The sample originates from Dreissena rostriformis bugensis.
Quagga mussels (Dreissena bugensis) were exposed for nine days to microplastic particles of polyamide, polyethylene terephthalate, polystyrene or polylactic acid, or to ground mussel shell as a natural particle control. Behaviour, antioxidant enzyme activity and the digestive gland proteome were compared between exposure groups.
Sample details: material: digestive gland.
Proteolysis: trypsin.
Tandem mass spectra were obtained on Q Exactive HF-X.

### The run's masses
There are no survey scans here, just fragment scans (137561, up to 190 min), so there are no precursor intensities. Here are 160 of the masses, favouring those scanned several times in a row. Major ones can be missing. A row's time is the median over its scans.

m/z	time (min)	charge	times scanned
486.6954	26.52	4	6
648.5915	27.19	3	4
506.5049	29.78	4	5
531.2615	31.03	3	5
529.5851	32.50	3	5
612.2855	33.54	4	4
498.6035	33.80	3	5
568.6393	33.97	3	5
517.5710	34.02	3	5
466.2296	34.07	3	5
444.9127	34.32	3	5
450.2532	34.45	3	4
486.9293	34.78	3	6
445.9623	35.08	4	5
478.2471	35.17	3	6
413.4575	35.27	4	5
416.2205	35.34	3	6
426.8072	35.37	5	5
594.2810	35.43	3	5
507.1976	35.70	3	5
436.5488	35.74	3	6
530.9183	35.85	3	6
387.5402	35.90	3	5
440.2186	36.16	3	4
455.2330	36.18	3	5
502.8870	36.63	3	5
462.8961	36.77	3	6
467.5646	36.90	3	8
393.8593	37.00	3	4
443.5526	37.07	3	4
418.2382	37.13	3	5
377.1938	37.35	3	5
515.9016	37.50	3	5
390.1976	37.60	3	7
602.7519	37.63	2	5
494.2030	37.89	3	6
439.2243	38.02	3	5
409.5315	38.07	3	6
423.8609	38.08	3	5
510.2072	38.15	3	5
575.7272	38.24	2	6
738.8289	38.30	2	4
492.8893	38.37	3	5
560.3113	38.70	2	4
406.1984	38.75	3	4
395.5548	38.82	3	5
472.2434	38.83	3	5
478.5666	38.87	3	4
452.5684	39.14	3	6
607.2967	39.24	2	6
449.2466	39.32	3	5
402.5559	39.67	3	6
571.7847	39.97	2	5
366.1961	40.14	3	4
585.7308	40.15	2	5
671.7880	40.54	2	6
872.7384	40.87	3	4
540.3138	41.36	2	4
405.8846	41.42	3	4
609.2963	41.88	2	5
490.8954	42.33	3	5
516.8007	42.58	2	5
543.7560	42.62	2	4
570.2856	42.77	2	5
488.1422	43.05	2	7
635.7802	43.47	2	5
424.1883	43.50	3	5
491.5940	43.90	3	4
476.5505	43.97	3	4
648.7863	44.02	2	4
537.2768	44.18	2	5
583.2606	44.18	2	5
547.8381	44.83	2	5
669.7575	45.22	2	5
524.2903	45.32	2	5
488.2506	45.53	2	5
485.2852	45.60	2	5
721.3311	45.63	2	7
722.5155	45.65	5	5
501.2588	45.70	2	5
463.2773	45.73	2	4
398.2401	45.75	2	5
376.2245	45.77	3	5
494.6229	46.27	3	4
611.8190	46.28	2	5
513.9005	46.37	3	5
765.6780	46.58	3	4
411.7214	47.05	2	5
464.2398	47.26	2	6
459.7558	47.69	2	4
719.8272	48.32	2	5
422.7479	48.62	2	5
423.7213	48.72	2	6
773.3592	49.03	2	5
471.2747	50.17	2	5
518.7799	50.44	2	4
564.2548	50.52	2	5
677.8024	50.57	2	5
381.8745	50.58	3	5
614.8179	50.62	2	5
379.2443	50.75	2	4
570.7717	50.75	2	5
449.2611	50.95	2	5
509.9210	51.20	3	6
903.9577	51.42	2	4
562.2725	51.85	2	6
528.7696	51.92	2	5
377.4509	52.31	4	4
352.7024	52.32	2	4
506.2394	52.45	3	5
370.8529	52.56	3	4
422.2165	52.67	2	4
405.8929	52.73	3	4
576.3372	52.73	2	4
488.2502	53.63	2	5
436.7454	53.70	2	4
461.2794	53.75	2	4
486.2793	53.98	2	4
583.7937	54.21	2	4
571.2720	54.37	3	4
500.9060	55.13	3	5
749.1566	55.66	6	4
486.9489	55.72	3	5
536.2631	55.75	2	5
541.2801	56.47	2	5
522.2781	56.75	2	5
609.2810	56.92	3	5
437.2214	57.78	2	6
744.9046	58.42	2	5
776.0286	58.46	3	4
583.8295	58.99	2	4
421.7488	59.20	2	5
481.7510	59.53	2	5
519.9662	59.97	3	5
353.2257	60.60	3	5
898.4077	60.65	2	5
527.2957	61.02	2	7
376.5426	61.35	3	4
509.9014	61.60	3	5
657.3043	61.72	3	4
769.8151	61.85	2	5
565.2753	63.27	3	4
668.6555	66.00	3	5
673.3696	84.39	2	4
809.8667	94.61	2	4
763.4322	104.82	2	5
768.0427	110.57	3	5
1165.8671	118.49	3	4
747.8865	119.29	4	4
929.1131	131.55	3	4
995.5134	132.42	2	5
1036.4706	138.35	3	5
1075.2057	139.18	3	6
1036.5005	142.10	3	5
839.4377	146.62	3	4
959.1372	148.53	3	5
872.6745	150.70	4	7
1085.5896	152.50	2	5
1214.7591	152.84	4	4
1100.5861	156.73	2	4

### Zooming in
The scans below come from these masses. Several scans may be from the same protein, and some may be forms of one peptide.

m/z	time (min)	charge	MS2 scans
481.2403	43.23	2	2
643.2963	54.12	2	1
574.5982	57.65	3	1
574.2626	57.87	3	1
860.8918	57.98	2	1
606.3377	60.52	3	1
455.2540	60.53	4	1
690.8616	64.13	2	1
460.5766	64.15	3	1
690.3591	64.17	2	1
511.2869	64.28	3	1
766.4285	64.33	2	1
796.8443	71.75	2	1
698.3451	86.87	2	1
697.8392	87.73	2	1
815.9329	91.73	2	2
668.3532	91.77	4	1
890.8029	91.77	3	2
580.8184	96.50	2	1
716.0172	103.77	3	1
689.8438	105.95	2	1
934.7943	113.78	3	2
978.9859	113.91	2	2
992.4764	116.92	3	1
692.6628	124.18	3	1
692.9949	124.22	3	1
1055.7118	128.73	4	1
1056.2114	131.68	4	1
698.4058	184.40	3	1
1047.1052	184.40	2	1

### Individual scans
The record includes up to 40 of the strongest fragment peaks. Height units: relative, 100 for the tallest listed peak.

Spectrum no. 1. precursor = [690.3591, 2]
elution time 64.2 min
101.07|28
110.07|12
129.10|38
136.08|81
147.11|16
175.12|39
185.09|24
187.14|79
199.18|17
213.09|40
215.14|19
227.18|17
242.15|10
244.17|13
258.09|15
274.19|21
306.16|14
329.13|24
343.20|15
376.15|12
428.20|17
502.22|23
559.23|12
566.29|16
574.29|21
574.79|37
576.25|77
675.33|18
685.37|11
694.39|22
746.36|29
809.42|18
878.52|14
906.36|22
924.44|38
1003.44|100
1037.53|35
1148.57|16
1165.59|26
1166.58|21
Peak identities: y1 = 175.12, y2 = 274.19, y4 = 566.29, y5 = 694.39, y6 = 809.42, y7 = 924.44, y8 = 1037.53, y9 = 1165.59, b2 = 215.14, b3 = 343.20, y9-H2O++ = 574.29, y9-NH3++ = 574.79, a2 = 187.14, int IQ = 242.15, Imm-Q = 101.07, Imm-Y = 136.08
ID: TIQLDDKYEVR
Match confidence: very strong, 99%
Source protein: Pre-mRNA-processing factor 19 (DPMN_011832, A0A9D4N2C9, Dreissena polymorpha)

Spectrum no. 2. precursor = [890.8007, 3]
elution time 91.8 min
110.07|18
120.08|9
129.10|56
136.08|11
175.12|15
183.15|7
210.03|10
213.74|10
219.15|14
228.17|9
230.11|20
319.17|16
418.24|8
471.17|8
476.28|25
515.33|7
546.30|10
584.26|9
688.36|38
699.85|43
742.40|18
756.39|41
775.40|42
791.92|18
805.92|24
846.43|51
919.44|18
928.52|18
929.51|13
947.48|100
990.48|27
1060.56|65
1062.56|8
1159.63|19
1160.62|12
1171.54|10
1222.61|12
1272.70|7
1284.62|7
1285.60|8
Peak identities: none
ID: no reliable match

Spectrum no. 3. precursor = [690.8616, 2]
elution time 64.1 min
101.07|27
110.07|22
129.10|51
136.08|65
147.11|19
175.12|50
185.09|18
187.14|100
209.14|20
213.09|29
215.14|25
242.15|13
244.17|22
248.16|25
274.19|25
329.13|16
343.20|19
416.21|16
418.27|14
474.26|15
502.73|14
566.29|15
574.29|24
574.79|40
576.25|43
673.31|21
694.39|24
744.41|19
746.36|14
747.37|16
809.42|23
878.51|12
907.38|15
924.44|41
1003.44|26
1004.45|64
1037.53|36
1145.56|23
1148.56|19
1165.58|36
Peak identities: y1 = 175.12, y2 = 274.19, y4 = 566.29, y5 = 694.39, y6 = 809.42, y7 = 924.44, y8 = 1037.53, y9 = 1165.58, b2 = 215.14, b3 = 343.20, y9-NH3 = 1148.56, y9-H2O++ = 574.29, y9-NH3++ = 574.79, a2 = 187.14, int IQ = 242.15, Imm-Q = 101.07, Imm-Y = 136.08
ID: TIQLDDKYEVR at M+1
Match confidence: very strong, 99%
Source protein: Pre-mRNA-processing factor 19 (DPMN_011832, A0A9D4N2C9, Dreissena polymorpha)

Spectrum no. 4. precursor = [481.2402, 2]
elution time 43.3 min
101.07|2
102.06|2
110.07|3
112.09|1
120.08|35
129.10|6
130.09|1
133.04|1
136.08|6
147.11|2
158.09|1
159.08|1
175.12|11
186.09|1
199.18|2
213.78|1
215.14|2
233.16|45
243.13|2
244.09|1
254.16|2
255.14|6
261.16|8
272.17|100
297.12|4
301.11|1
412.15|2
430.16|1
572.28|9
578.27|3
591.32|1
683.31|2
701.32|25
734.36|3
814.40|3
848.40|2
Peak identities: y1 = 175.12, y2 = 272.17, y5 = 572.28, y6 = 701.32, y7 = 814.40, b2 = 261.16, y1-NH3 = 158.09, y2-H2O = 254.16, y2-NH3 = 255.14, y6-H2O = 683.31, a2 = 233.16, int GQ = 186.09, int IE-CO = 215.14, int IE = 243.13, int QD = 244.09, int GQD = 301.11, int EGQD = 430.16, Imm-Q = 101.07, Imm-E = 102.06, Imm-R-NH3 = 112.09, Imm-F = 120.08
ID: FIEGQDPR
Match confidence: strong, 90%
Source protein: Mandelate racemase/muconate lactonizing enzyme C-terminal domain-containing protein (DPMN_032299, A0A9D4M4F7, Dreissena polymorpha)

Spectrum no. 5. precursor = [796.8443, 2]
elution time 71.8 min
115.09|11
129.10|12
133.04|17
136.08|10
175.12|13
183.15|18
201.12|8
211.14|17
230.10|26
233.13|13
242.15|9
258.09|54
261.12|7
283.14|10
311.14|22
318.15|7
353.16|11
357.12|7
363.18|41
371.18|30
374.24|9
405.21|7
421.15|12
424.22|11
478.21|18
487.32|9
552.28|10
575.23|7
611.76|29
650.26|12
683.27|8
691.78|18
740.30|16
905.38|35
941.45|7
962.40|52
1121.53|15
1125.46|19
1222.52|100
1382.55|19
Peak identities: y1 = 175.12, y3 = 363.18, y4 = 478.21, y6 = 650.26, y9 = 905.38, y10 = 962.40, y11 = 1125.46, y12 = 1222.52, y12++ = 611.76, y13 = 1382.55, y13++ = 691.78, y14++ = 740.30, b2 = 211.14, b3 = 371.18, y5-H2O = 575.23, b3-H2O = 353.16, a2 = 183.15, int PC(+57.02)-CO = 230.10, int PY-CO = 233.13, int PC(+57.02) = 258.09, int PY = 261.12, int PYG = 318.15, int C(+57.02)PY = 421.15, Imm-C(cam) = 133.04, Imm-Y = 136.08
ID: IPC(+57.02)PYGPSAGDDGMR
Match confidence: very strong, 99%
Source protein: Mandelate racemase/muconate lactonizing enzyme C-terminal domain-containing protein (DPMN_032299, A0A9D4M4F7, Dreissena polymorpha)

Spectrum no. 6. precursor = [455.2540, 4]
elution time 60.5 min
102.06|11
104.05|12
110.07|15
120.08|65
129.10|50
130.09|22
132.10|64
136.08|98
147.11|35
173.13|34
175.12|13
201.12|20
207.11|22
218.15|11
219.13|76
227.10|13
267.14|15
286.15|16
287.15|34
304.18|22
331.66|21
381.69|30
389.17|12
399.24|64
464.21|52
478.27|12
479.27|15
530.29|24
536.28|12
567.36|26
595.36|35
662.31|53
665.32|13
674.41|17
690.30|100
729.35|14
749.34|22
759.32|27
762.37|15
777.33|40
Peak identities: y1 = 147.11, y2 = 218.15, y10++ = 530.29, b2 = 286.15, b3 = 399.24, b5 = 595.36, y1-H2O = 129.10, y1-NH3 = 130.09, y2-NH3 = 201.12, y9-NH3++ = 478.27, a1 = 102.06, a5 = 567.36, Imm-Y = 136.08
ID: ERLPVYSTTARPDIAK at M+1
Match confidence: strong, 90%
Source protein: Mandelate racemase/muconate lactonizing enzyme C-terminal domain-containing protein (DPMN_032299, A0A9D4M4F7, Dreissena polymorpha)

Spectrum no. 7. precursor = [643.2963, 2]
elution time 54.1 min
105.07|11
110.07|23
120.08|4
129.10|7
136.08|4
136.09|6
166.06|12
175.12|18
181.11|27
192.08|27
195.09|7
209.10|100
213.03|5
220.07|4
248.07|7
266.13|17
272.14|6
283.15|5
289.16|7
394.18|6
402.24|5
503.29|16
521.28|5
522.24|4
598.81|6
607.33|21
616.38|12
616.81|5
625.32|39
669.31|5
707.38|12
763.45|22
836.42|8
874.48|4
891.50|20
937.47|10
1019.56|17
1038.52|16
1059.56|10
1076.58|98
Peak identities: y1 = 175.12, y4 = 521.28, y6 = 707.38, y7 = 836.42, y8 = 937.47, y9 = 1038.52, b2 = 248.07, a2 = 220.07, Imm-F = 120.08
ID: SC(+57.02)TTESVQFAR
Match confidence: strong, 90%
Source protein: Choline/carnitine acyltransferase domain-containing protein (DPMN_058792, A0A9D4HGJ1, Dreissena polymorpha)

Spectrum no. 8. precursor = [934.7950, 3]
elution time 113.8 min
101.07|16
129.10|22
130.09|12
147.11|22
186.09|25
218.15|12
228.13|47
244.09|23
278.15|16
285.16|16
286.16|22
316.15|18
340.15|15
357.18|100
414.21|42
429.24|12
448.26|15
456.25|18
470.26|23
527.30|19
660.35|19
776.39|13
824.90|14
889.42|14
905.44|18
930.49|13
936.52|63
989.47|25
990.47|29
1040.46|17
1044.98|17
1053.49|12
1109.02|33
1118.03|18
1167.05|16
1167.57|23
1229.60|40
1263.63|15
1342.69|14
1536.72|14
Peak identities: y1 = 147.11, y2 = 278.15, y4 = 448.26, y7 = 776.39, y8 = 905.44, y15++ = 824.90, y16++ = 889.42, y18++ = 989.47, y19++ = 1053.49, y21++ = 1167.05, b2 = 228.13, b3 = 357.18, b4 = 470.26, y1-H2O = 129.10, y1-NH3 = 130.09, y19-NH3++ = 1044.98, y20-NH3++ = 1109.02, b3-NH3 = 340.15, int QG = 186.09, int NE = 244.09, int NELV = 456.25, Imm-Q = 101.07
ID: INELVQQAEELGC(+57.02)EGKVEEAQGIMK
Match confidence: very strong, 99%
Source protein: Luc7-like protein 3 (DPMN_181603, A0A9D4DCN5, Dreissena polymorpha)

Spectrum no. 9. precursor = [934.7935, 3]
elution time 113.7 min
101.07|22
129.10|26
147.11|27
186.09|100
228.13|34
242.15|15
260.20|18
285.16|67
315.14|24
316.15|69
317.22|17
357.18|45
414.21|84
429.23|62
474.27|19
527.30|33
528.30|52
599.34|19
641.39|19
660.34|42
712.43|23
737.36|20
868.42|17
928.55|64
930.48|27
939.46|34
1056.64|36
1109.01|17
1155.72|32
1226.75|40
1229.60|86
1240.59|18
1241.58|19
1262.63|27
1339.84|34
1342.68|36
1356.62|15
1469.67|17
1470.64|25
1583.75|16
The same precursor as scan 8 and at about the same time. The peaks in common include scan 8's b2, b3 and y1.
Peak identities: y1 = 147.11, b2 = 228.13, b3 = 357.18, y1-H2O = 129.10, y20-NH3++ = 1109.01, Imm-Q = 101.07
ID: INELVQQAEELGC(+57.02)EGKVEEAQGIMK
Match confidence: weak, 50%
Source protein: Luc7-like protein 3 (DPMN_181603, A0A9D4DCN5, Dreissena polymorpha), if the peptide is right
Looks chimeric with: GQVLNDSDVAC(+57.02)LYDGLK [z=2] - b2 = 186.09, y2 = 260.20, b3 = 285.16, y3 = 317.22, y7 = 868.42, y8 = 939.46, y11 = 1240.59, y13 = 1469.67

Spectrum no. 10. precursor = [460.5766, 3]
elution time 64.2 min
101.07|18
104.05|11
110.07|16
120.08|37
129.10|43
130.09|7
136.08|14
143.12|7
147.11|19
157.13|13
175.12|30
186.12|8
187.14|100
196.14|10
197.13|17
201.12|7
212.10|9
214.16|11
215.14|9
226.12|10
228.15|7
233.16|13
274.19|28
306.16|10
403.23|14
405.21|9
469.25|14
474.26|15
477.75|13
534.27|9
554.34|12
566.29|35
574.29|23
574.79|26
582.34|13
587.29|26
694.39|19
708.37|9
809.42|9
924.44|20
Same neutral mass as scan 1, at another charge and at about the same time. Recurring here: that scan's b2, y1, y2, y4, y5, y6 and y7.
Peak identities: y1 = 175.12, y2 = 274.19, y3 = 403.23, y4 = 566.29, y5 = 694.39, y6 = 809.42, y6++ = 405.21, y7 = 924.44, b2 = 215.14, y9-H2O++ = 574.29, y9-NH3++ = 574.79, b2-H2O = 197.13, a2 = 187.14, Imm-Q = 101.07, Imm-Y = 136.08
ID: TIQLDDKYEVR
Match confidence: very strong, 99%
Source protein: Pre-mRNA-processing factor 19 (DPMN_011832, A0A9D4N2C9, Dreissena polymorpha)

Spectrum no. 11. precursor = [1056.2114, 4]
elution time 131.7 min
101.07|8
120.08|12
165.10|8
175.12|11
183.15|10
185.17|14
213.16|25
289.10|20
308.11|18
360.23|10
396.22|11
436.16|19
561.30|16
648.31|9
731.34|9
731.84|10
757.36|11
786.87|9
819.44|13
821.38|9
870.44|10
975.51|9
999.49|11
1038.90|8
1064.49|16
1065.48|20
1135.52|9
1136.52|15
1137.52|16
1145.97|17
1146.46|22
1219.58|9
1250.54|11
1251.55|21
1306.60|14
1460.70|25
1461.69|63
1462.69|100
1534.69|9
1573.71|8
Peak identities: y1 = 175.12, y5 = 757.36, y6 = 870.44, y7 = 999.49, y9 = 1219.58, y10 = 1306.60, y12 = 1534.69, b21++ = 1145.97, b19-H2O++ = 1038.90, Imm-Q = 101.07
ID: GDQGADC(+57.02)HDVNDDHWIN(+0.98)GSPVPIANPMSGYELYQQYR at M+2
Match confidence: very weak, 30%
Close rivals: GDQGADC(+57.02)HDVNDDHWINGSPVPIAN(+0.98)PMSGYELYQQYR at M+2 (very weak, 10%); GDQGADC(+57.02)HDVNDDHWINGSPVPIANPMSGYELYQQYR at M+3 (very weak, 10%); GDQGADC(+57.02)HDVN(+0.98)DDHWINGSPVPIANPMSGYELYQQYR at M+2 (very weak, 5%)
Either deamidation, or the instrument picked a heavier isotope.
Source protein: Mandelate racemase/muconate lactonizing enzyme C-terminal domain-containing protein (DPMN_032299, A0A9D4M4F7, Dreissena polymorpha), if the peptide is right

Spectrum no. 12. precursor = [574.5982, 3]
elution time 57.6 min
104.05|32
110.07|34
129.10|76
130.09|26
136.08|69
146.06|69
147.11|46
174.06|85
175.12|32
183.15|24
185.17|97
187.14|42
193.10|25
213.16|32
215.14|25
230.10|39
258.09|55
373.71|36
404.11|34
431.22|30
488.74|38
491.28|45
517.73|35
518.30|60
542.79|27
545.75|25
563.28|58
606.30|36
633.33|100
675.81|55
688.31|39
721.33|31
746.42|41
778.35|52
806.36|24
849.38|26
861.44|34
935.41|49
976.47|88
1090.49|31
Peak identities: y1 = 147.11, y4 = 491.28, y5 = 606.30, y6 = 721.33, y7 = 778.35, y11 = 1090.49, y11++ = 545.75, y13++ = 675.81, b6 = 688.31, y1-H2O = 129.10, y1-NH3 = 130.09, a2 = 183.15, Imm-M = 104.05, Imm-Y = 136.08
ID: IPC(+57.02)PYGPSAGDDGMRK at M+1
Match confidence: very strong, 99%
Source protein: Mandelate racemase/muconate lactonizing enzyme C-terminal domain-containing protein (DPMN_032299, A0A9D4M4F7, Dreissena polymorpha)

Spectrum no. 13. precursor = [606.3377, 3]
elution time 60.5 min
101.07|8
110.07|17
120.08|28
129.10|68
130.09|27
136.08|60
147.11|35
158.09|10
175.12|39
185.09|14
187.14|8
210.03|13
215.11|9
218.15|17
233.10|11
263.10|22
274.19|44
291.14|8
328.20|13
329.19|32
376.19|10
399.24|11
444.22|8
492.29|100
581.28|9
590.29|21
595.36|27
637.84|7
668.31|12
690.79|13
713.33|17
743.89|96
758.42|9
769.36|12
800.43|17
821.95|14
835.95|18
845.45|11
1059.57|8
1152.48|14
Peak identities: y1 = 147.11, y2 = 218.15, y10 = 1059.57, b3 = 399.24, b5 = 595.36, b6 = 758.42, b7 = 845.45, b11++ = 637.84, b13++ = 743.89, b14++ = 800.43, b15++ = 835.95, y1-H2O = 129.10, y1-NH3 = 130.09, int TAR = 329.19, Imm-Y = 136.08
ID: ERLPVYSTTARPDIAK
Match confidence: very strong, 99%
Source protein: Mandelate racemase/muconate lactonizing enzyme C-terminal domain-containing protein (DPMN_032299, A0A9D4M4F7, Dreissena polymorpha)

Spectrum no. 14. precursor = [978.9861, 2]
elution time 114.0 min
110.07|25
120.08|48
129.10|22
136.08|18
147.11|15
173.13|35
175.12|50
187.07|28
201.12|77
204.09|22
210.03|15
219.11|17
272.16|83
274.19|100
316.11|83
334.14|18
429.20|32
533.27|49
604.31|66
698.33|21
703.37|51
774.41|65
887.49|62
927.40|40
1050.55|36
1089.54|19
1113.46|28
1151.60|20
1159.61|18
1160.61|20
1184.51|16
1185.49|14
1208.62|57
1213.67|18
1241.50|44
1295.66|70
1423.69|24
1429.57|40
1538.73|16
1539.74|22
Peak identities: y1 = 175.12, y2 = 274.19, y5 = 533.27, y6 = 604.31, y7 = 703.37, y8 = 774.41, y9 = 887.49, y10 = 1050.55, y11 = 1151.60, y12 = 1208.62, y13 = 1295.66, y15 = 1538.73, b2 = 201.12, b3 = 272.16, a2 = 173.13, int AF = 219.11, int AFD = 334.14, Imm-F = 120.08, Imm-Y = 136.08, y15 iso1 = 1539.74
ID: SLAFDQSGTYLAVAGSDVR
Match confidence: very strong, 99%
Source protein: Pre-mRNA-processing factor 19 (DPMN_011832, A0A9D4N2C9, Dreissena polymorpha)

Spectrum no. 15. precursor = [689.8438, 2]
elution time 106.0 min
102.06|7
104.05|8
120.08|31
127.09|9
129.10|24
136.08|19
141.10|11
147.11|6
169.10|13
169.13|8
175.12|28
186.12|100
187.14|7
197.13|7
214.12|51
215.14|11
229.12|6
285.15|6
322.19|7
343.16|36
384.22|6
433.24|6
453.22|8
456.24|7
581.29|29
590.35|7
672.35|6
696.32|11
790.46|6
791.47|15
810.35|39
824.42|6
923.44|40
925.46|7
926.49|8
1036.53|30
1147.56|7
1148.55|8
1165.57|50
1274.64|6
Peak identities: y1 = 175.12, y2 = 322.19, y3 = 453.22, y4 = 581.29, y5 = 696.32, y6 = 810.35, y7 = 923.44, y8 = 1036.53, y9 = 1165.57, b2 = 214.12, b3 = 343.16, b4 = 456.24, y9-H2O = 1147.56, y9-NH3 = 1148.55, a2 = 186.12, int VE = 229.12, Imm-E = 102.06, Imm-M = 104.05, Imm-F = 120.08
ID: NVELLNDQMFR
Match confidence: very strong, 99%
Source protein: Mandelate racemase/muconate lactonizing enzyme C-terminal domain-containing protein (DPMN_032299, A0A9D4M4F7, Dreissena polymorpha)

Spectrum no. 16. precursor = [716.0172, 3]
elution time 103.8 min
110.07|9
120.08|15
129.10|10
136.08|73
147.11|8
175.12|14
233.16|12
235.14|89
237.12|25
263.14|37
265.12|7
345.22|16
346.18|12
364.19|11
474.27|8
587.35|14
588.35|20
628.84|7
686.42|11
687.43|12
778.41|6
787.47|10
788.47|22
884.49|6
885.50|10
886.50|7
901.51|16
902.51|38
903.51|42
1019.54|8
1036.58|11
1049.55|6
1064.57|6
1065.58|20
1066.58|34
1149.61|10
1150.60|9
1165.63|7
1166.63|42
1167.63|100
Peak identities: y1 = 147.11, y8 = 778.41, y1-H2O = 129.10, Imm-H = 110.07, Imm-F = 120.08
ID: QWQELAVFNDHTAMATGVK
Match confidence: weak, 60%
Source protein: Pre-mRNA-processing factor 19 (DPMN_011832, A0A9D4N2C9, Dreissena polymorpha), if the peptide is right

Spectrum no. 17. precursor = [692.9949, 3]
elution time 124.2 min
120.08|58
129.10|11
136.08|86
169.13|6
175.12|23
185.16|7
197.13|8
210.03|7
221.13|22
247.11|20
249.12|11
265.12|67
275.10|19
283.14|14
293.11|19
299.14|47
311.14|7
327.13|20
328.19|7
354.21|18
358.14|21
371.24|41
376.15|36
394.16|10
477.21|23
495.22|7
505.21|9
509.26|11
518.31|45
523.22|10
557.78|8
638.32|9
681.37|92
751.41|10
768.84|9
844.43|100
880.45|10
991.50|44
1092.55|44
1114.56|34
Peak identities: y1 = 175.12, y5 = 638.32, y6 = 751.41, y7 = 880.45, y8++ = 509.26, y9 = 1114.56, y9++ = 557.78, y12++ = 768.84, b2 = 327.13, a2 = 299.14, int LVD = 328.19, Imm-F = 120.08, Imm-Y = 136.08
ID: YYLVDFC(+57.02)PHELFTNTR at M+2
Match confidence: very strong, 99%
Source protein: Luc7-like protein 3 (DPMN_181603, A0A9D4DCN5, Dreissena polymorpha)

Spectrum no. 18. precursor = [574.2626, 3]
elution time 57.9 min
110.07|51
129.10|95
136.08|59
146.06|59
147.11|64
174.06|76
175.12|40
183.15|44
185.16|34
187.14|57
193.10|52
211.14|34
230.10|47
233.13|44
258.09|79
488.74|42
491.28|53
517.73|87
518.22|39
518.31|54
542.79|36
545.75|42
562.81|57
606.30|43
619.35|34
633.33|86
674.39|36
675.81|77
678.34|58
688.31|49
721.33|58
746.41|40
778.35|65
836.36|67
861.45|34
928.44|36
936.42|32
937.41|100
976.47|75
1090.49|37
Compared with scan 5, the neutral mass is about 128.09 Da heavier. Recurring here: that scan's b2. Moved by the same mass, divided by the ion's charge: that scan's y3 to 491.28 (y4 here), y4 to 606.30 (y5 here), y6 to 778.35 (y7 here), y10 to 1090.49 (y11 here), y12++ to 675.81 (y13++ here).
Peak identities: y1 = 147.11, y4 = 491.28, y5 = 606.30, y6 = 721.33, y7 = 778.35, y9 = 936.42, y11 = 1090.49, y11++ = 545.75, y13++ = 675.81, b2 = 211.14, b6 = 688.31, y1-H2O = 129.10, a2 = 183.15, Imm-Y = 136.08
ID: IPC(+57.02)PYGPSAGDDGMRK
Match confidence: very strong, 99%
Source protein: Mandelate racemase/muconate lactonizing enzyme C-terminal domain-containing protein (DPMN_032299, A0A9D4M4F7, Dreissena polymorpha)

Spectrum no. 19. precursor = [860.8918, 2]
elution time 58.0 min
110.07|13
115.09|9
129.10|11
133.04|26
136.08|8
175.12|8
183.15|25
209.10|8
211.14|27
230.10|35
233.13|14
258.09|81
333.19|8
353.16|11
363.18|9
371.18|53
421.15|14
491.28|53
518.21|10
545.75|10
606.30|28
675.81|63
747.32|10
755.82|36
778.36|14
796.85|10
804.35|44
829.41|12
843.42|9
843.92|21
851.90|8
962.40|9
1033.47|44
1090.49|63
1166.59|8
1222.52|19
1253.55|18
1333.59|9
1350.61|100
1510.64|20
Same neutral mass as scan 18, in a different charge state and at about the same time. Shared peaks include that scan's b2, y4, y5, y7, y11, y11++ and y13++.
Peak identities: y4 = 491.28, y5 = 606.30, y7 = 778.36, y10 = 1033.47, y11 = 1090.49, y11++ = 545.75, y12 = 1253.55, y13 = 1350.61, y13++ = 675.81, y14 = 1510.64, y14++ = 755.82, y15++ = 804.35, b2 = 211.14, b3 = 371.18, y1-H2O = 129.10, y13-NH3 = 1333.59, y14-NH3++ = 747.32, b3-H2O = 353.16, a2 = 183.15, int PC(+57.02)-CO = 230.10, int PC(+57.02) = 258.09, int C(+57.02)PY = 421.15, int PC(+57.02)PY = 518.21, Imm-C(cam) = 133.04, Imm-Y = 136.08
ID: IPC(+57.02)PYGPSAGDDGMRK
Match confidence: very strong, 99%
Source protein: Mandelate racemase/muconate lactonizing enzyme C-terminal domain-containing protein (DPMN_032299, A0A9D4M4F7, Dreissena polymorpha)

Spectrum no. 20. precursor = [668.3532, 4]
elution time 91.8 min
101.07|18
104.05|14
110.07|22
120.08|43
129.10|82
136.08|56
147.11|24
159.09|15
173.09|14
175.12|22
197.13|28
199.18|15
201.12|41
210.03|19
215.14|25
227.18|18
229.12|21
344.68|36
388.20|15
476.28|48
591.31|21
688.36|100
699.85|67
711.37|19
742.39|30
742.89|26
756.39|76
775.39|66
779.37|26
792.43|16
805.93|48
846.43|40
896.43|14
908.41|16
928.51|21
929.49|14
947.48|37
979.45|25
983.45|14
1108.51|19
Peak identities: none
ID: no confident match

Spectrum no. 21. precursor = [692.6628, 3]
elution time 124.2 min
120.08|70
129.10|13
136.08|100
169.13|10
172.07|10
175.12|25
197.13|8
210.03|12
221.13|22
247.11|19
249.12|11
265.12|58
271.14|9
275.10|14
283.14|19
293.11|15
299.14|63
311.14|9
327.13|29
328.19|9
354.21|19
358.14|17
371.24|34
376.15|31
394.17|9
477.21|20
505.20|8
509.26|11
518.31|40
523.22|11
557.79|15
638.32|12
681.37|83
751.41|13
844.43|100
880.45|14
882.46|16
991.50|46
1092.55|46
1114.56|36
Peak identities: y1 = 175.12, y5 = 638.32, y6 = 751.41, y7 = 880.45, y8++ = 509.26, y9 = 1114.56, y9++ = 557.79, b2 = 327.13, a2 = 299.14, int LVD = 328.19, Imm-F = 120.08, Imm-Y = 136.08
ID: YYLVDFC(+57.02)PHELFTNTR at M+1
Match confidence: strong, 90%
Source protein: Luc7-like protein 3 (DPMN_181603, A0A9D4DCN5, Dreissena polymorpha)

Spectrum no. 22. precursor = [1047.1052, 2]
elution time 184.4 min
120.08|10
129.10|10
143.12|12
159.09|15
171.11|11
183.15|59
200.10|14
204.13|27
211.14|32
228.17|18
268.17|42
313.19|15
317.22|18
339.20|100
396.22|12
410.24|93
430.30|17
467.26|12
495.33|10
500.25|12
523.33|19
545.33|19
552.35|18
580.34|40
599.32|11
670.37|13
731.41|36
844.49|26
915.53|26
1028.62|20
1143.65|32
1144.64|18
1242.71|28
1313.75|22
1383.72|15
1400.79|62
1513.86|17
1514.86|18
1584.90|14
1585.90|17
Peak identities: y2 = 204.13, y3 = 317.22, y4 = 430.30, y5 = 545.33, y6 = 731.41, y7 = 844.49, y8 = 915.53, y9 = 1028.62, y10 = 1143.65, y11 = 1242.71, y12 = 1313.75, y13 = 1400.79, y14 = 1513.86, y15 = 1584.90, b2 = 171.11, b3 = 268.17, b6 = 580.34, y1-H2O = 129.10, a2 = 143.12, a6 = 552.35, int LP-CO = 183.15, int QA = 200.10, int LP = 211.14, int IQA = 313.19, int PIQ = 339.20, int PIQA = 410.24, int PIQAI = 523.33, Imm-W = 159.09, y14 iso1 = 1514.86, y15 iso1 = 1585.90
ID: GLPIQAISAVDIALWDLLGK
Match confidence: very strong, 99%
Source protein: Mandelate racemase/muconate lactonizing enzyme C-terminal domain-containing protein (DPMN_032299, A0A9D4M4F7, Dreissena polymorpha)

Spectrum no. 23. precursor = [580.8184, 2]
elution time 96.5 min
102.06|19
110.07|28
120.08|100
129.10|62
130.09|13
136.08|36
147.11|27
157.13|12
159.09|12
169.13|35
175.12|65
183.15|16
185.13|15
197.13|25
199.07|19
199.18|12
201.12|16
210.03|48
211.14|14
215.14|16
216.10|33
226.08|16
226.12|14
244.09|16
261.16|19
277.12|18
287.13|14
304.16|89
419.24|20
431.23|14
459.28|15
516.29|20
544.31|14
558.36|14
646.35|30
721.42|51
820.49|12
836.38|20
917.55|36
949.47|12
Peak identities: y1 = 147.11, y3 = 261.16, y6 = 558.36, y7 = 721.42, y8 = 820.49, y9 = 917.55, y9++ = 459.28, b2 = 244.09, y1-H2O = 129.10, y1-NH3 = 130.09, b2-H2O = 226.08, a2 = 216.10, int PVYA = 431.23, int PVYAL = 544.31, Imm-E = 102.06, Imm-Y = 136.08
ID: NEPVYALLGGK
Match confidence: very strong, 99%
Source protein: Mandelate racemase/muconate lactonizing enzyme C-terminal domain-containing protein (DPMN_032299, A0A9D4M4F7, Dreissena polymorpha)

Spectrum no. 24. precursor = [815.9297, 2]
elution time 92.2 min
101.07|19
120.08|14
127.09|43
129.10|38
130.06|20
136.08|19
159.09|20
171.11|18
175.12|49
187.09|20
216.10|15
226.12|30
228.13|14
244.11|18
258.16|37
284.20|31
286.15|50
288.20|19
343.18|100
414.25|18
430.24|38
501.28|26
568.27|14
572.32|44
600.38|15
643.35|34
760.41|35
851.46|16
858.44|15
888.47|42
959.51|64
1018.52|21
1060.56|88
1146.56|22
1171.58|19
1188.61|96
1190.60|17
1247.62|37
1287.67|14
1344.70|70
Peak identities: y1 = 175.12, y2 = 288.20, y5 = 600.38, y6 = 760.41, y7 = 888.47, y8 = 959.51, y9 = 1060.56, y10 = 1188.61, y12 = 1344.70, b2 = 286.15, b3 = 343.18, y10-NH3 = 1171.58, a2 = 258.16, int VQ = 228.13, int WG = 244.11, Imm-Q = 101.07, Imm-W = 159.09
ID: VWGVQTAQC(+57.02)AQIIR at M+1
Match confidence: very strong, 99%
Source protein: Pre-mRNA-processing factor 19 (DPMN_011832, A0A9D4N2C9, Dreissena polymorpha)

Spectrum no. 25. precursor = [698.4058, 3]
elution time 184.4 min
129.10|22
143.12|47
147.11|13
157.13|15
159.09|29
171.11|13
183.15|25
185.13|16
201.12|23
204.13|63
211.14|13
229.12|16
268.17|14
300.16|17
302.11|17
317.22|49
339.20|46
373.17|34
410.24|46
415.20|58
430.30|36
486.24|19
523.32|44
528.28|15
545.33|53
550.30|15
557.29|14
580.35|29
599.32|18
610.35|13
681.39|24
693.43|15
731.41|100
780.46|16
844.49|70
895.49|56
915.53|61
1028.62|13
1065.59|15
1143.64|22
The same neutral mass as scan 22, at another charge and at about the same time. Shared peaks include scan 22's y3, y4, y5, y6, y7, y8, y9 and y10.
Peak identities: y1 = 147.11, y2 = 204.13, y3 = 317.22, y4 = 430.30, y5 = 545.33, y6 = 731.41, y7 = 844.49, y8 = 915.53, y9 = 1028.62, y10 = 1143.64, b2 = 171.11, b3 = 268.17, b6 = 580.35, b7 = 693.43, b8 = 780.46, b11 = 1065.59, y1-H2O = 129.10, a2 = 143.12, int AI-CO = 157.13, int LP-CO = 183.15, int AI = 185.13, int IS = 201.12, int LP = 211.14, int DI = 229.12, int WD = 302.11, int PIQ = 339.20, int SAVD = 373.17, int PIQA = 410.24, int LWD = 415.20, int PIQAI = 523.32, int LWDL = 528.28, int PIQAIS = 610.35, Imm-W = 159.09
ID: GLPIQAISAVDIALWDLLGK
Match confidence: very strong, 99%
Source protein: Mandelate racemase/muconate lactonizing enzyme C-terminal domain-containing protein (DPMN_032299, A0A9D4M4F7, Dreissena polymorpha)

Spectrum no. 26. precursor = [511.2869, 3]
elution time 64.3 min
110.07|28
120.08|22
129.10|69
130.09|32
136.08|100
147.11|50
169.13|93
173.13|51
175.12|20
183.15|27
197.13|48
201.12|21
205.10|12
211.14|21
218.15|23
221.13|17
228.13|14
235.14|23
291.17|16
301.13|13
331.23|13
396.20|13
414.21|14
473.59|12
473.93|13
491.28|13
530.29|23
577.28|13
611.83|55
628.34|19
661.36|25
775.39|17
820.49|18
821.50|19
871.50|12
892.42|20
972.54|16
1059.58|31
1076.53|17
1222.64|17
Compared with scan 13, this peptide measures about 285.15 Da lighter. Shared peaks include scan 13's y1, y2 and y10.
Peak identities: y1 = 147.11, y2 = 218.15, y3 = 331.23, y8 = 871.50, y9 = 972.54, y10 = 1059.58, y10++ = 530.29, y11 = 1222.64, y11++ = 611.83, y13+++ = 473.59, b2 = 211.14, b6 = 661.36, y1-H2O = 129.10, y1-NH3 = 130.09, y2-NH3 = 201.12, a2 = 183.15, int PV-CO = 169.13, int PV = 197.13, Imm-Y = 136.08, y13+++ iso1 = 473.93
ID: LPVYSTTARPDIAK
Match confidence: very strong, 99%
Source protein: Mandelate racemase/muconate lactonizing enzyme C-terminal domain-containing protein (DPMN_032299, A0A9D4M4F7, Dreissena polymorpha)

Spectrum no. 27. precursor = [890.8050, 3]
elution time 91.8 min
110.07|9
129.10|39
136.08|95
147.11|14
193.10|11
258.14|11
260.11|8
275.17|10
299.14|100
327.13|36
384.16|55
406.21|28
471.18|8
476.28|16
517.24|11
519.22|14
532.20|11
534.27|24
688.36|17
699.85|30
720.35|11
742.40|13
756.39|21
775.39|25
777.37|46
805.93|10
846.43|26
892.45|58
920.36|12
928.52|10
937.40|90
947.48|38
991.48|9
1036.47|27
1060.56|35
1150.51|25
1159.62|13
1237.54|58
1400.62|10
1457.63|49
Peak identities: none
ID: no confident match

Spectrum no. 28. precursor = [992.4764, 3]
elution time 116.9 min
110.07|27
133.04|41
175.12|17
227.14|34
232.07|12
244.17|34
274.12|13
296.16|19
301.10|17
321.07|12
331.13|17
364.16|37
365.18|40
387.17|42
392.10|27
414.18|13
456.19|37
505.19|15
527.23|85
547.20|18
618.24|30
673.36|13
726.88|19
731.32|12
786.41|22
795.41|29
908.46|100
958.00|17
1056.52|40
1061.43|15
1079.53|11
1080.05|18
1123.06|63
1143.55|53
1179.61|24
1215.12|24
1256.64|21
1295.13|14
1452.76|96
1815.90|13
Peak identities: y1 = 175.12, y9 = 1056.52, y10 = 1143.55, y11 = 1256.64, y13 = 1452.76, y13++ = 726.88, y14++ = 795.41, y16 = 1815.90, y16++ = 908.46, y17++ = 958.00, y19++ = 1079.53, y20++ = 1123.06, y21++ = 1179.61, y22++ = 1215.12, y23++ = 1295.13, b2 = 227.14, b3 = 387.17, b4 = 547.20, b5 = 618.24, b6 = 731.32, b9 = 1061.43, y14-H2O++ = 786.41, int C(+57.02)A = 232.07, int LC(+57.02) = 274.12, int C(+57.02)C(+57.02) = 321.07, int SNE = 331.13, int PEH = 364.16, int C(+57.02)C(+57.02)A = 392.10, int LC(+57.02)C(+57.02)A = 505.19, int PEHPVI = 673.36, Imm-H = 110.07, Imm-C(cam) = 133.04, y19++ iso1 = 1080.05
ID: (+42.01)-ALC(+57.02)C(+57.02)AISNEVPEHPVISPNSGHIFER
Match confidence: very strong, 99%
Source protein: Pre-mRNA-processing factor 19 (DPMN_011832, A0A9D4N2C9, Dreissena polymorpha)

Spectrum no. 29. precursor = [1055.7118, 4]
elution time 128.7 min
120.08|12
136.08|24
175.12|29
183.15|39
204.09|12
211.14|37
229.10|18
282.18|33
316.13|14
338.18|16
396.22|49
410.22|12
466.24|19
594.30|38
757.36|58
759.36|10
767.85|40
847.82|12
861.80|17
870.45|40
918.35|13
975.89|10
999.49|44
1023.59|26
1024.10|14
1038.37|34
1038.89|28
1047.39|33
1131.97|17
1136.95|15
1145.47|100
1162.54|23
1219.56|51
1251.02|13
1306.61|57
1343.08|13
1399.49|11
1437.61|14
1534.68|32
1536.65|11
Peak identities: y1 = 175.12, y2 = 338.18, y3 = 466.24, y4 = 594.30, y5 = 757.36, y6 = 870.45, y7 = 999.49, y8 = 1162.54, y9 = 1219.56, y10 = 1306.61, y12 = 1534.68, y12++ = 767.85, b13 = 1399.49, b15++ = 861.80, b16++ = 918.35, b19++ = 1047.39, b21++ = 1145.47, b25++ = 1343.08, b10-NH3 = 1038.37, b19-NH3++ = 1038.89, b21-NH3++ = 1136.95, int PI-CO = 183.15, int PI = 211.14, int PM = 229.10, int PIA = 282.18, int PMS = 316.13, int PIAN = 396.22, Imm-Y = 136.08
ID: GDQGADC(+57.02)HDVNDDHWINGSPVPIANPMSGYELYQQYR at M+1
Match confidence: moderate, 80%
Close rivals: GDQGADC(+57.02)HDVNDDHWIN(+0.98)GSPVPIANPMSGYELYQQYR (very weak, 5%)
Either deamidation, or the instrument picked a heavier isotope.
Source protein: Mandelate racemase/muconate lactonizing enzyme C-terminal domain-containing protein (DPMN_032299, A0A9D4M4F7, Dreissena polymorpha)

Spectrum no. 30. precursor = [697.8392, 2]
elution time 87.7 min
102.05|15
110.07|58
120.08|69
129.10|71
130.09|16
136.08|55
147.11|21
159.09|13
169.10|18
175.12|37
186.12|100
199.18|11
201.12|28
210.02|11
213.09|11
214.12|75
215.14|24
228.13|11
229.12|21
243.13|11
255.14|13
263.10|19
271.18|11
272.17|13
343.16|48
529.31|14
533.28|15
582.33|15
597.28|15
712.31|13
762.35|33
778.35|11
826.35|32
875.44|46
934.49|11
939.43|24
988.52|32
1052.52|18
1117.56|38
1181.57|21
Against scan 15, this peptide measures about 15.99 Da heavier. The peaks in common include that scan's b2, b3 and y1. Shifted by that mass: scan 15's y4 to 597.28, y5 to 712.31, y6 to 826.35, y7 to 939.43, y8 to 1052.52.
Peak identities: y1 = 175.12, y4 = 597.28, y5 = 712.31, y6 = 826.35, y7 = 939.43, y8 = 1052.52, y9 = 1181.57, b2 = 214.12, b3 = 343.16, y4-CH4SO = 533.28, y6-CH4SO = 762.35, y7-CH4SO = 875.44, y8-CH4SO = 988.52, y9-CH4SO = 1117.56, a2 = 186.12, int VE-CO = 201.12, int EL-CO = 215.14, int LN = 228.13, int VE = 229.12, int EL = 243.13, Imm-E = 102.05, Imm-F = 120.08
ID: NVELLNDQM(+15.99)FR
Match confidence: very strong, 99%
Source protein: Mandelate racemase/muconate lactonizing enzyme C-terminal domain-containing protein (DPMN_032299, A0A9D4M4F7, Dreissena polymorpha)

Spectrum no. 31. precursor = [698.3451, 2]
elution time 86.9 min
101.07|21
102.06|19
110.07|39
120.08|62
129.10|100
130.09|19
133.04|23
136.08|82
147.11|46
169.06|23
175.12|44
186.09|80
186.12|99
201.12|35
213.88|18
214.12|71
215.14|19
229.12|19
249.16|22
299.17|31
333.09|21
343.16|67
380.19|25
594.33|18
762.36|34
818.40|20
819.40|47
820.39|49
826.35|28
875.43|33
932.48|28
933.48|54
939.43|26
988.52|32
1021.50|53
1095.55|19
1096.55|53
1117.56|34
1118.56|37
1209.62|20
Peak identities: y1 = 175.12, y6 = 826.35, y7 = 939.43, b2 = 214.12, b3 = 343.16, y8-CH4SO = 988.52, y9-CH4SO = 1117.56, a2 = 186.12, Imm-Q = 101.07, Imm-E = 102.06, Imm-F = 120.08, y9-CH4SO iso1 = 1118.56
ID: NVELLNDQM(+15.99)FR at M+1
Match confidence: very strong, 99%
Source protein: Mandelate racemase/muconate lactonizing enzyme C-terminal domain-containing protein (DPMN_032299, A0A9D4M4F7, Dreissena polymorpha)

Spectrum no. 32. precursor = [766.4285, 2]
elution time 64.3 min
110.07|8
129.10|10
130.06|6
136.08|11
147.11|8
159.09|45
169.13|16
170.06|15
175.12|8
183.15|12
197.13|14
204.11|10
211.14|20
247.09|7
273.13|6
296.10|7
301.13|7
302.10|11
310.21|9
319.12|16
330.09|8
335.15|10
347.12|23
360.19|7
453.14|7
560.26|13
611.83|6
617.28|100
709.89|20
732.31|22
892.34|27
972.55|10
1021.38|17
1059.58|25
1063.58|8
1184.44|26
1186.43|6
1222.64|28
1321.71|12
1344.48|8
The same neutral mass as scan 26, in a different charge state and at about the same time. Shared peaks include scan 26's b2, y1, y9, y10, y11 and y11++.
Peak identities: y1 = 147.11, y9 = 972.55, y10 = 1059.58, y11 = 1222.64, y11++ = 611.83, y12 = 1321.71, y13++ = 709.89, b2 = 211.14, b3 = 310.21, y1-H2O = 129.10, a2 = 183.15, int PVY = 360.19, Imm-Y = 136.08
ID: LPVYSTTARPDIAK
Match confidence: strong, 90%
Source protein: Mandelate racemase/muconate lactonizing enzyme C-terminal domain-containing protein (DPMN_032299, A0A9D4M4F7, Dreissena polymorpha)

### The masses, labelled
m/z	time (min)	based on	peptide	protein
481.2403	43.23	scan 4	FIEGQDPR	Mandelate racemase/muconate lactonizing enzyme C-terminal domain-containing protein (A0A9D4M4F7)
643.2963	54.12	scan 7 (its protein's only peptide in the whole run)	SC(+57.02)TTESVQFAR	Choline/carnitine acyltransferase domain-containing protein (A0A9D4HGJ1) (rests on one peptide)
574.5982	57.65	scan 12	IPC(+57.02)PYGPSAGDDGMRK at M+1	Mandelate racemase/muconate lactonizing enzyme C-terminal domain-containing protein (A0A9D4M4F7)
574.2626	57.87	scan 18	IPC(+57.02)PYGPSAGDDGMRK	Mandelate racemase/muconate lactonizing enzyme C-terminal domain-containing protein (A0A9D4M4F7)
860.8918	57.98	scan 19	IPC(+57.02)PYGPSAGDDGMRK	Mandelate racemase/muconate lactonizing enzyme C-terminal domain-containing protein (A0A9D4M4F7)
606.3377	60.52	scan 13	ERLPVYSTTARPDIAK	Mandelate racemase/muconate lactonizing enzyme C-terminal domain-containing protein (A0A9D4M4F7)
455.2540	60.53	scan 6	ERLPVYSTTARPDIAK at M+1	Mandelate racemase/muconate lactonizing enzyme C-terminal domain-containing protein (A0A9D4M4F7)
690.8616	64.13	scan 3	TIQLDDKYEVR at M+1	Pre-mRNA-processing factor 19 (A0A9D4N2C9)
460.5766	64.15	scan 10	TIQLDDKYEVR	Pre-mRNA-processing factor 19 (A0A9D4N2C9)
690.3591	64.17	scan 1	TIQLDDKYEVR	Pre-mRNA-processing factor 19 (A0A9D4N2C9)
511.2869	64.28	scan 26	LPVYSTTARPDIAK	Mandelate racemase/muconate lactonizing enzyme C-terminal domain-containing protein (A0A9D4M4F7)
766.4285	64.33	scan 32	LPVYSTTARPDIAK	Mandelate racemase/muconate lactonizing enzyme C-terminal domain-containing protein (A0A9D4M4F7)
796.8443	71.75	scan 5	IPC(+57.02)PYGPSAGDDGMR	Mandelate racemase/muconate lactonizing enzyme C-terminal domain-containing protein (A0A9D4M4F7)
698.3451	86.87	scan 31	NVELLNDQM(+15.99)FR at M+1	Mandelate racemase/muconate lactonizing enzyme C-terminal domain-containing protein (A0A9D4M4F7)
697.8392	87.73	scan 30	NVELLNDQM(+15.99)FR	Mandelate racemase/muconate lactonizing enzyme C-terminal domain-containing protein (A0A9D4M4F7)
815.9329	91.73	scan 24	VWGVQTAQC(+57.02)AQIIR at M+1	Pre-mRNA-processing factor 19 (A0A9D4N2C9)
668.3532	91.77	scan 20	unknown	-
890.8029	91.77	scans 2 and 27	unknown	-
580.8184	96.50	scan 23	NEPVYALLGGK	Mandelate racemase/muconate lactonizing enzyme C-terminal domain-containing protein (A0A9D4M4F7)
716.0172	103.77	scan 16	QWQELAVFNDHTAMATGVK (uncertain)	Pre-mRNA-processing factor 19 (A0A9D4N2C9), if the peptide is right
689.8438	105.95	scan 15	NVELLNDQMFR	Mandelate racemase/muconate lactonizing enzyme C-terminal domain-containing protein (A0A9D4M4F7)
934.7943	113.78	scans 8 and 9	INELVQQAEELGC(+57.02)EGKVEEAQGIMK	Luc7-like protein 3 (A0A9D4DCN5)
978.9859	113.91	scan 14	SLAFDQSGTYLAVAGSDVR	Pre-mRNA-processing factor 19 (A0A9D4N2C9)
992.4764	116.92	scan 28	(+42.01)-ALC(+57.02)C(+57.02)AISNEVPEHPVISPNSGHIFER	Pre-mRNA-processing factor 19 (A0A9D4N2C9)
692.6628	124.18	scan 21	YYLVDFC(+57.02)PHELFTNTR at M+1	Luc7-like protein 3 (A0A9D4DCN5)
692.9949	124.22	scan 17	YYLVDFC(+57.02)PHELFTNTR at M+2	Luc7-like protein 3 (A0A9D4DCN5)
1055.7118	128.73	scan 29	GDQGADC(+57.02)HDVNDDHWINGSPVPIANPMSGYELYQQYR at M+1 (uncertain)	Mandelate racemase/muconate lactonizing enzyme C-terminal domain-containing protein (A0A9D4M4F7)
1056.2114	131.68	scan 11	GDQGADC(+57.02)HDVNDDHWIN(+0.98)GSPVPIANPMSGYELYQQYR at M+2 (only a guess)	Mandelate racemase/muconate lactonizing enzyme C-terminal domain-containing protein (A0A9D4M4F7), if the peptide is right
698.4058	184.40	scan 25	GLPIQAISAVDIALWDLLGK	Mandelate racemase/muconate lactonizing enzyme C-terminal domain-containing protein (A0A9D4M4F7)
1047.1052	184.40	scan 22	GLPIQAISAVDIALWDLLGK	Mandelate racemase/muconate lactonizing enzyme C-terminal domain-containing protein (A0A9D4M4F7)

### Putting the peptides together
- Scans 1, 3, 10, 14, 24 and 28: 4 peptides of Pre-mRNA-processing factor 19 (DPMN_011832, A0A9D4N2C9, Dreissena polymorpha). These scans cover residues 2-27, 295-308 and 434-463 of its 509 residues. Scan 16 may belong here too.
- Scans 4, 5, 6, 12, 13, 15, 18, 19, 22, 23, 25, 26, 29, 30, 31 and 32: 9 peptides of Mandelate racemase/muconate lactonizing enzyme C-terminal domain-containing protein (DPMN_032299, A0A9D4M4F7, Dreissena polymorpha). These scans cover residues 22-58, 102-120, 129-148, 151-161, 164-179 and 188-203 of its 427 residues. Scan 11 may belong here too.
- Scans 8, 17 and 21: 2 peptides of Luc7-like protein 3 (DPMN_181603, A0A9D4DCN5, Dreissena polymorpha). These scans cover residues 39-54 and 137-161 of its 457 residues. Scan 9 may belong here too.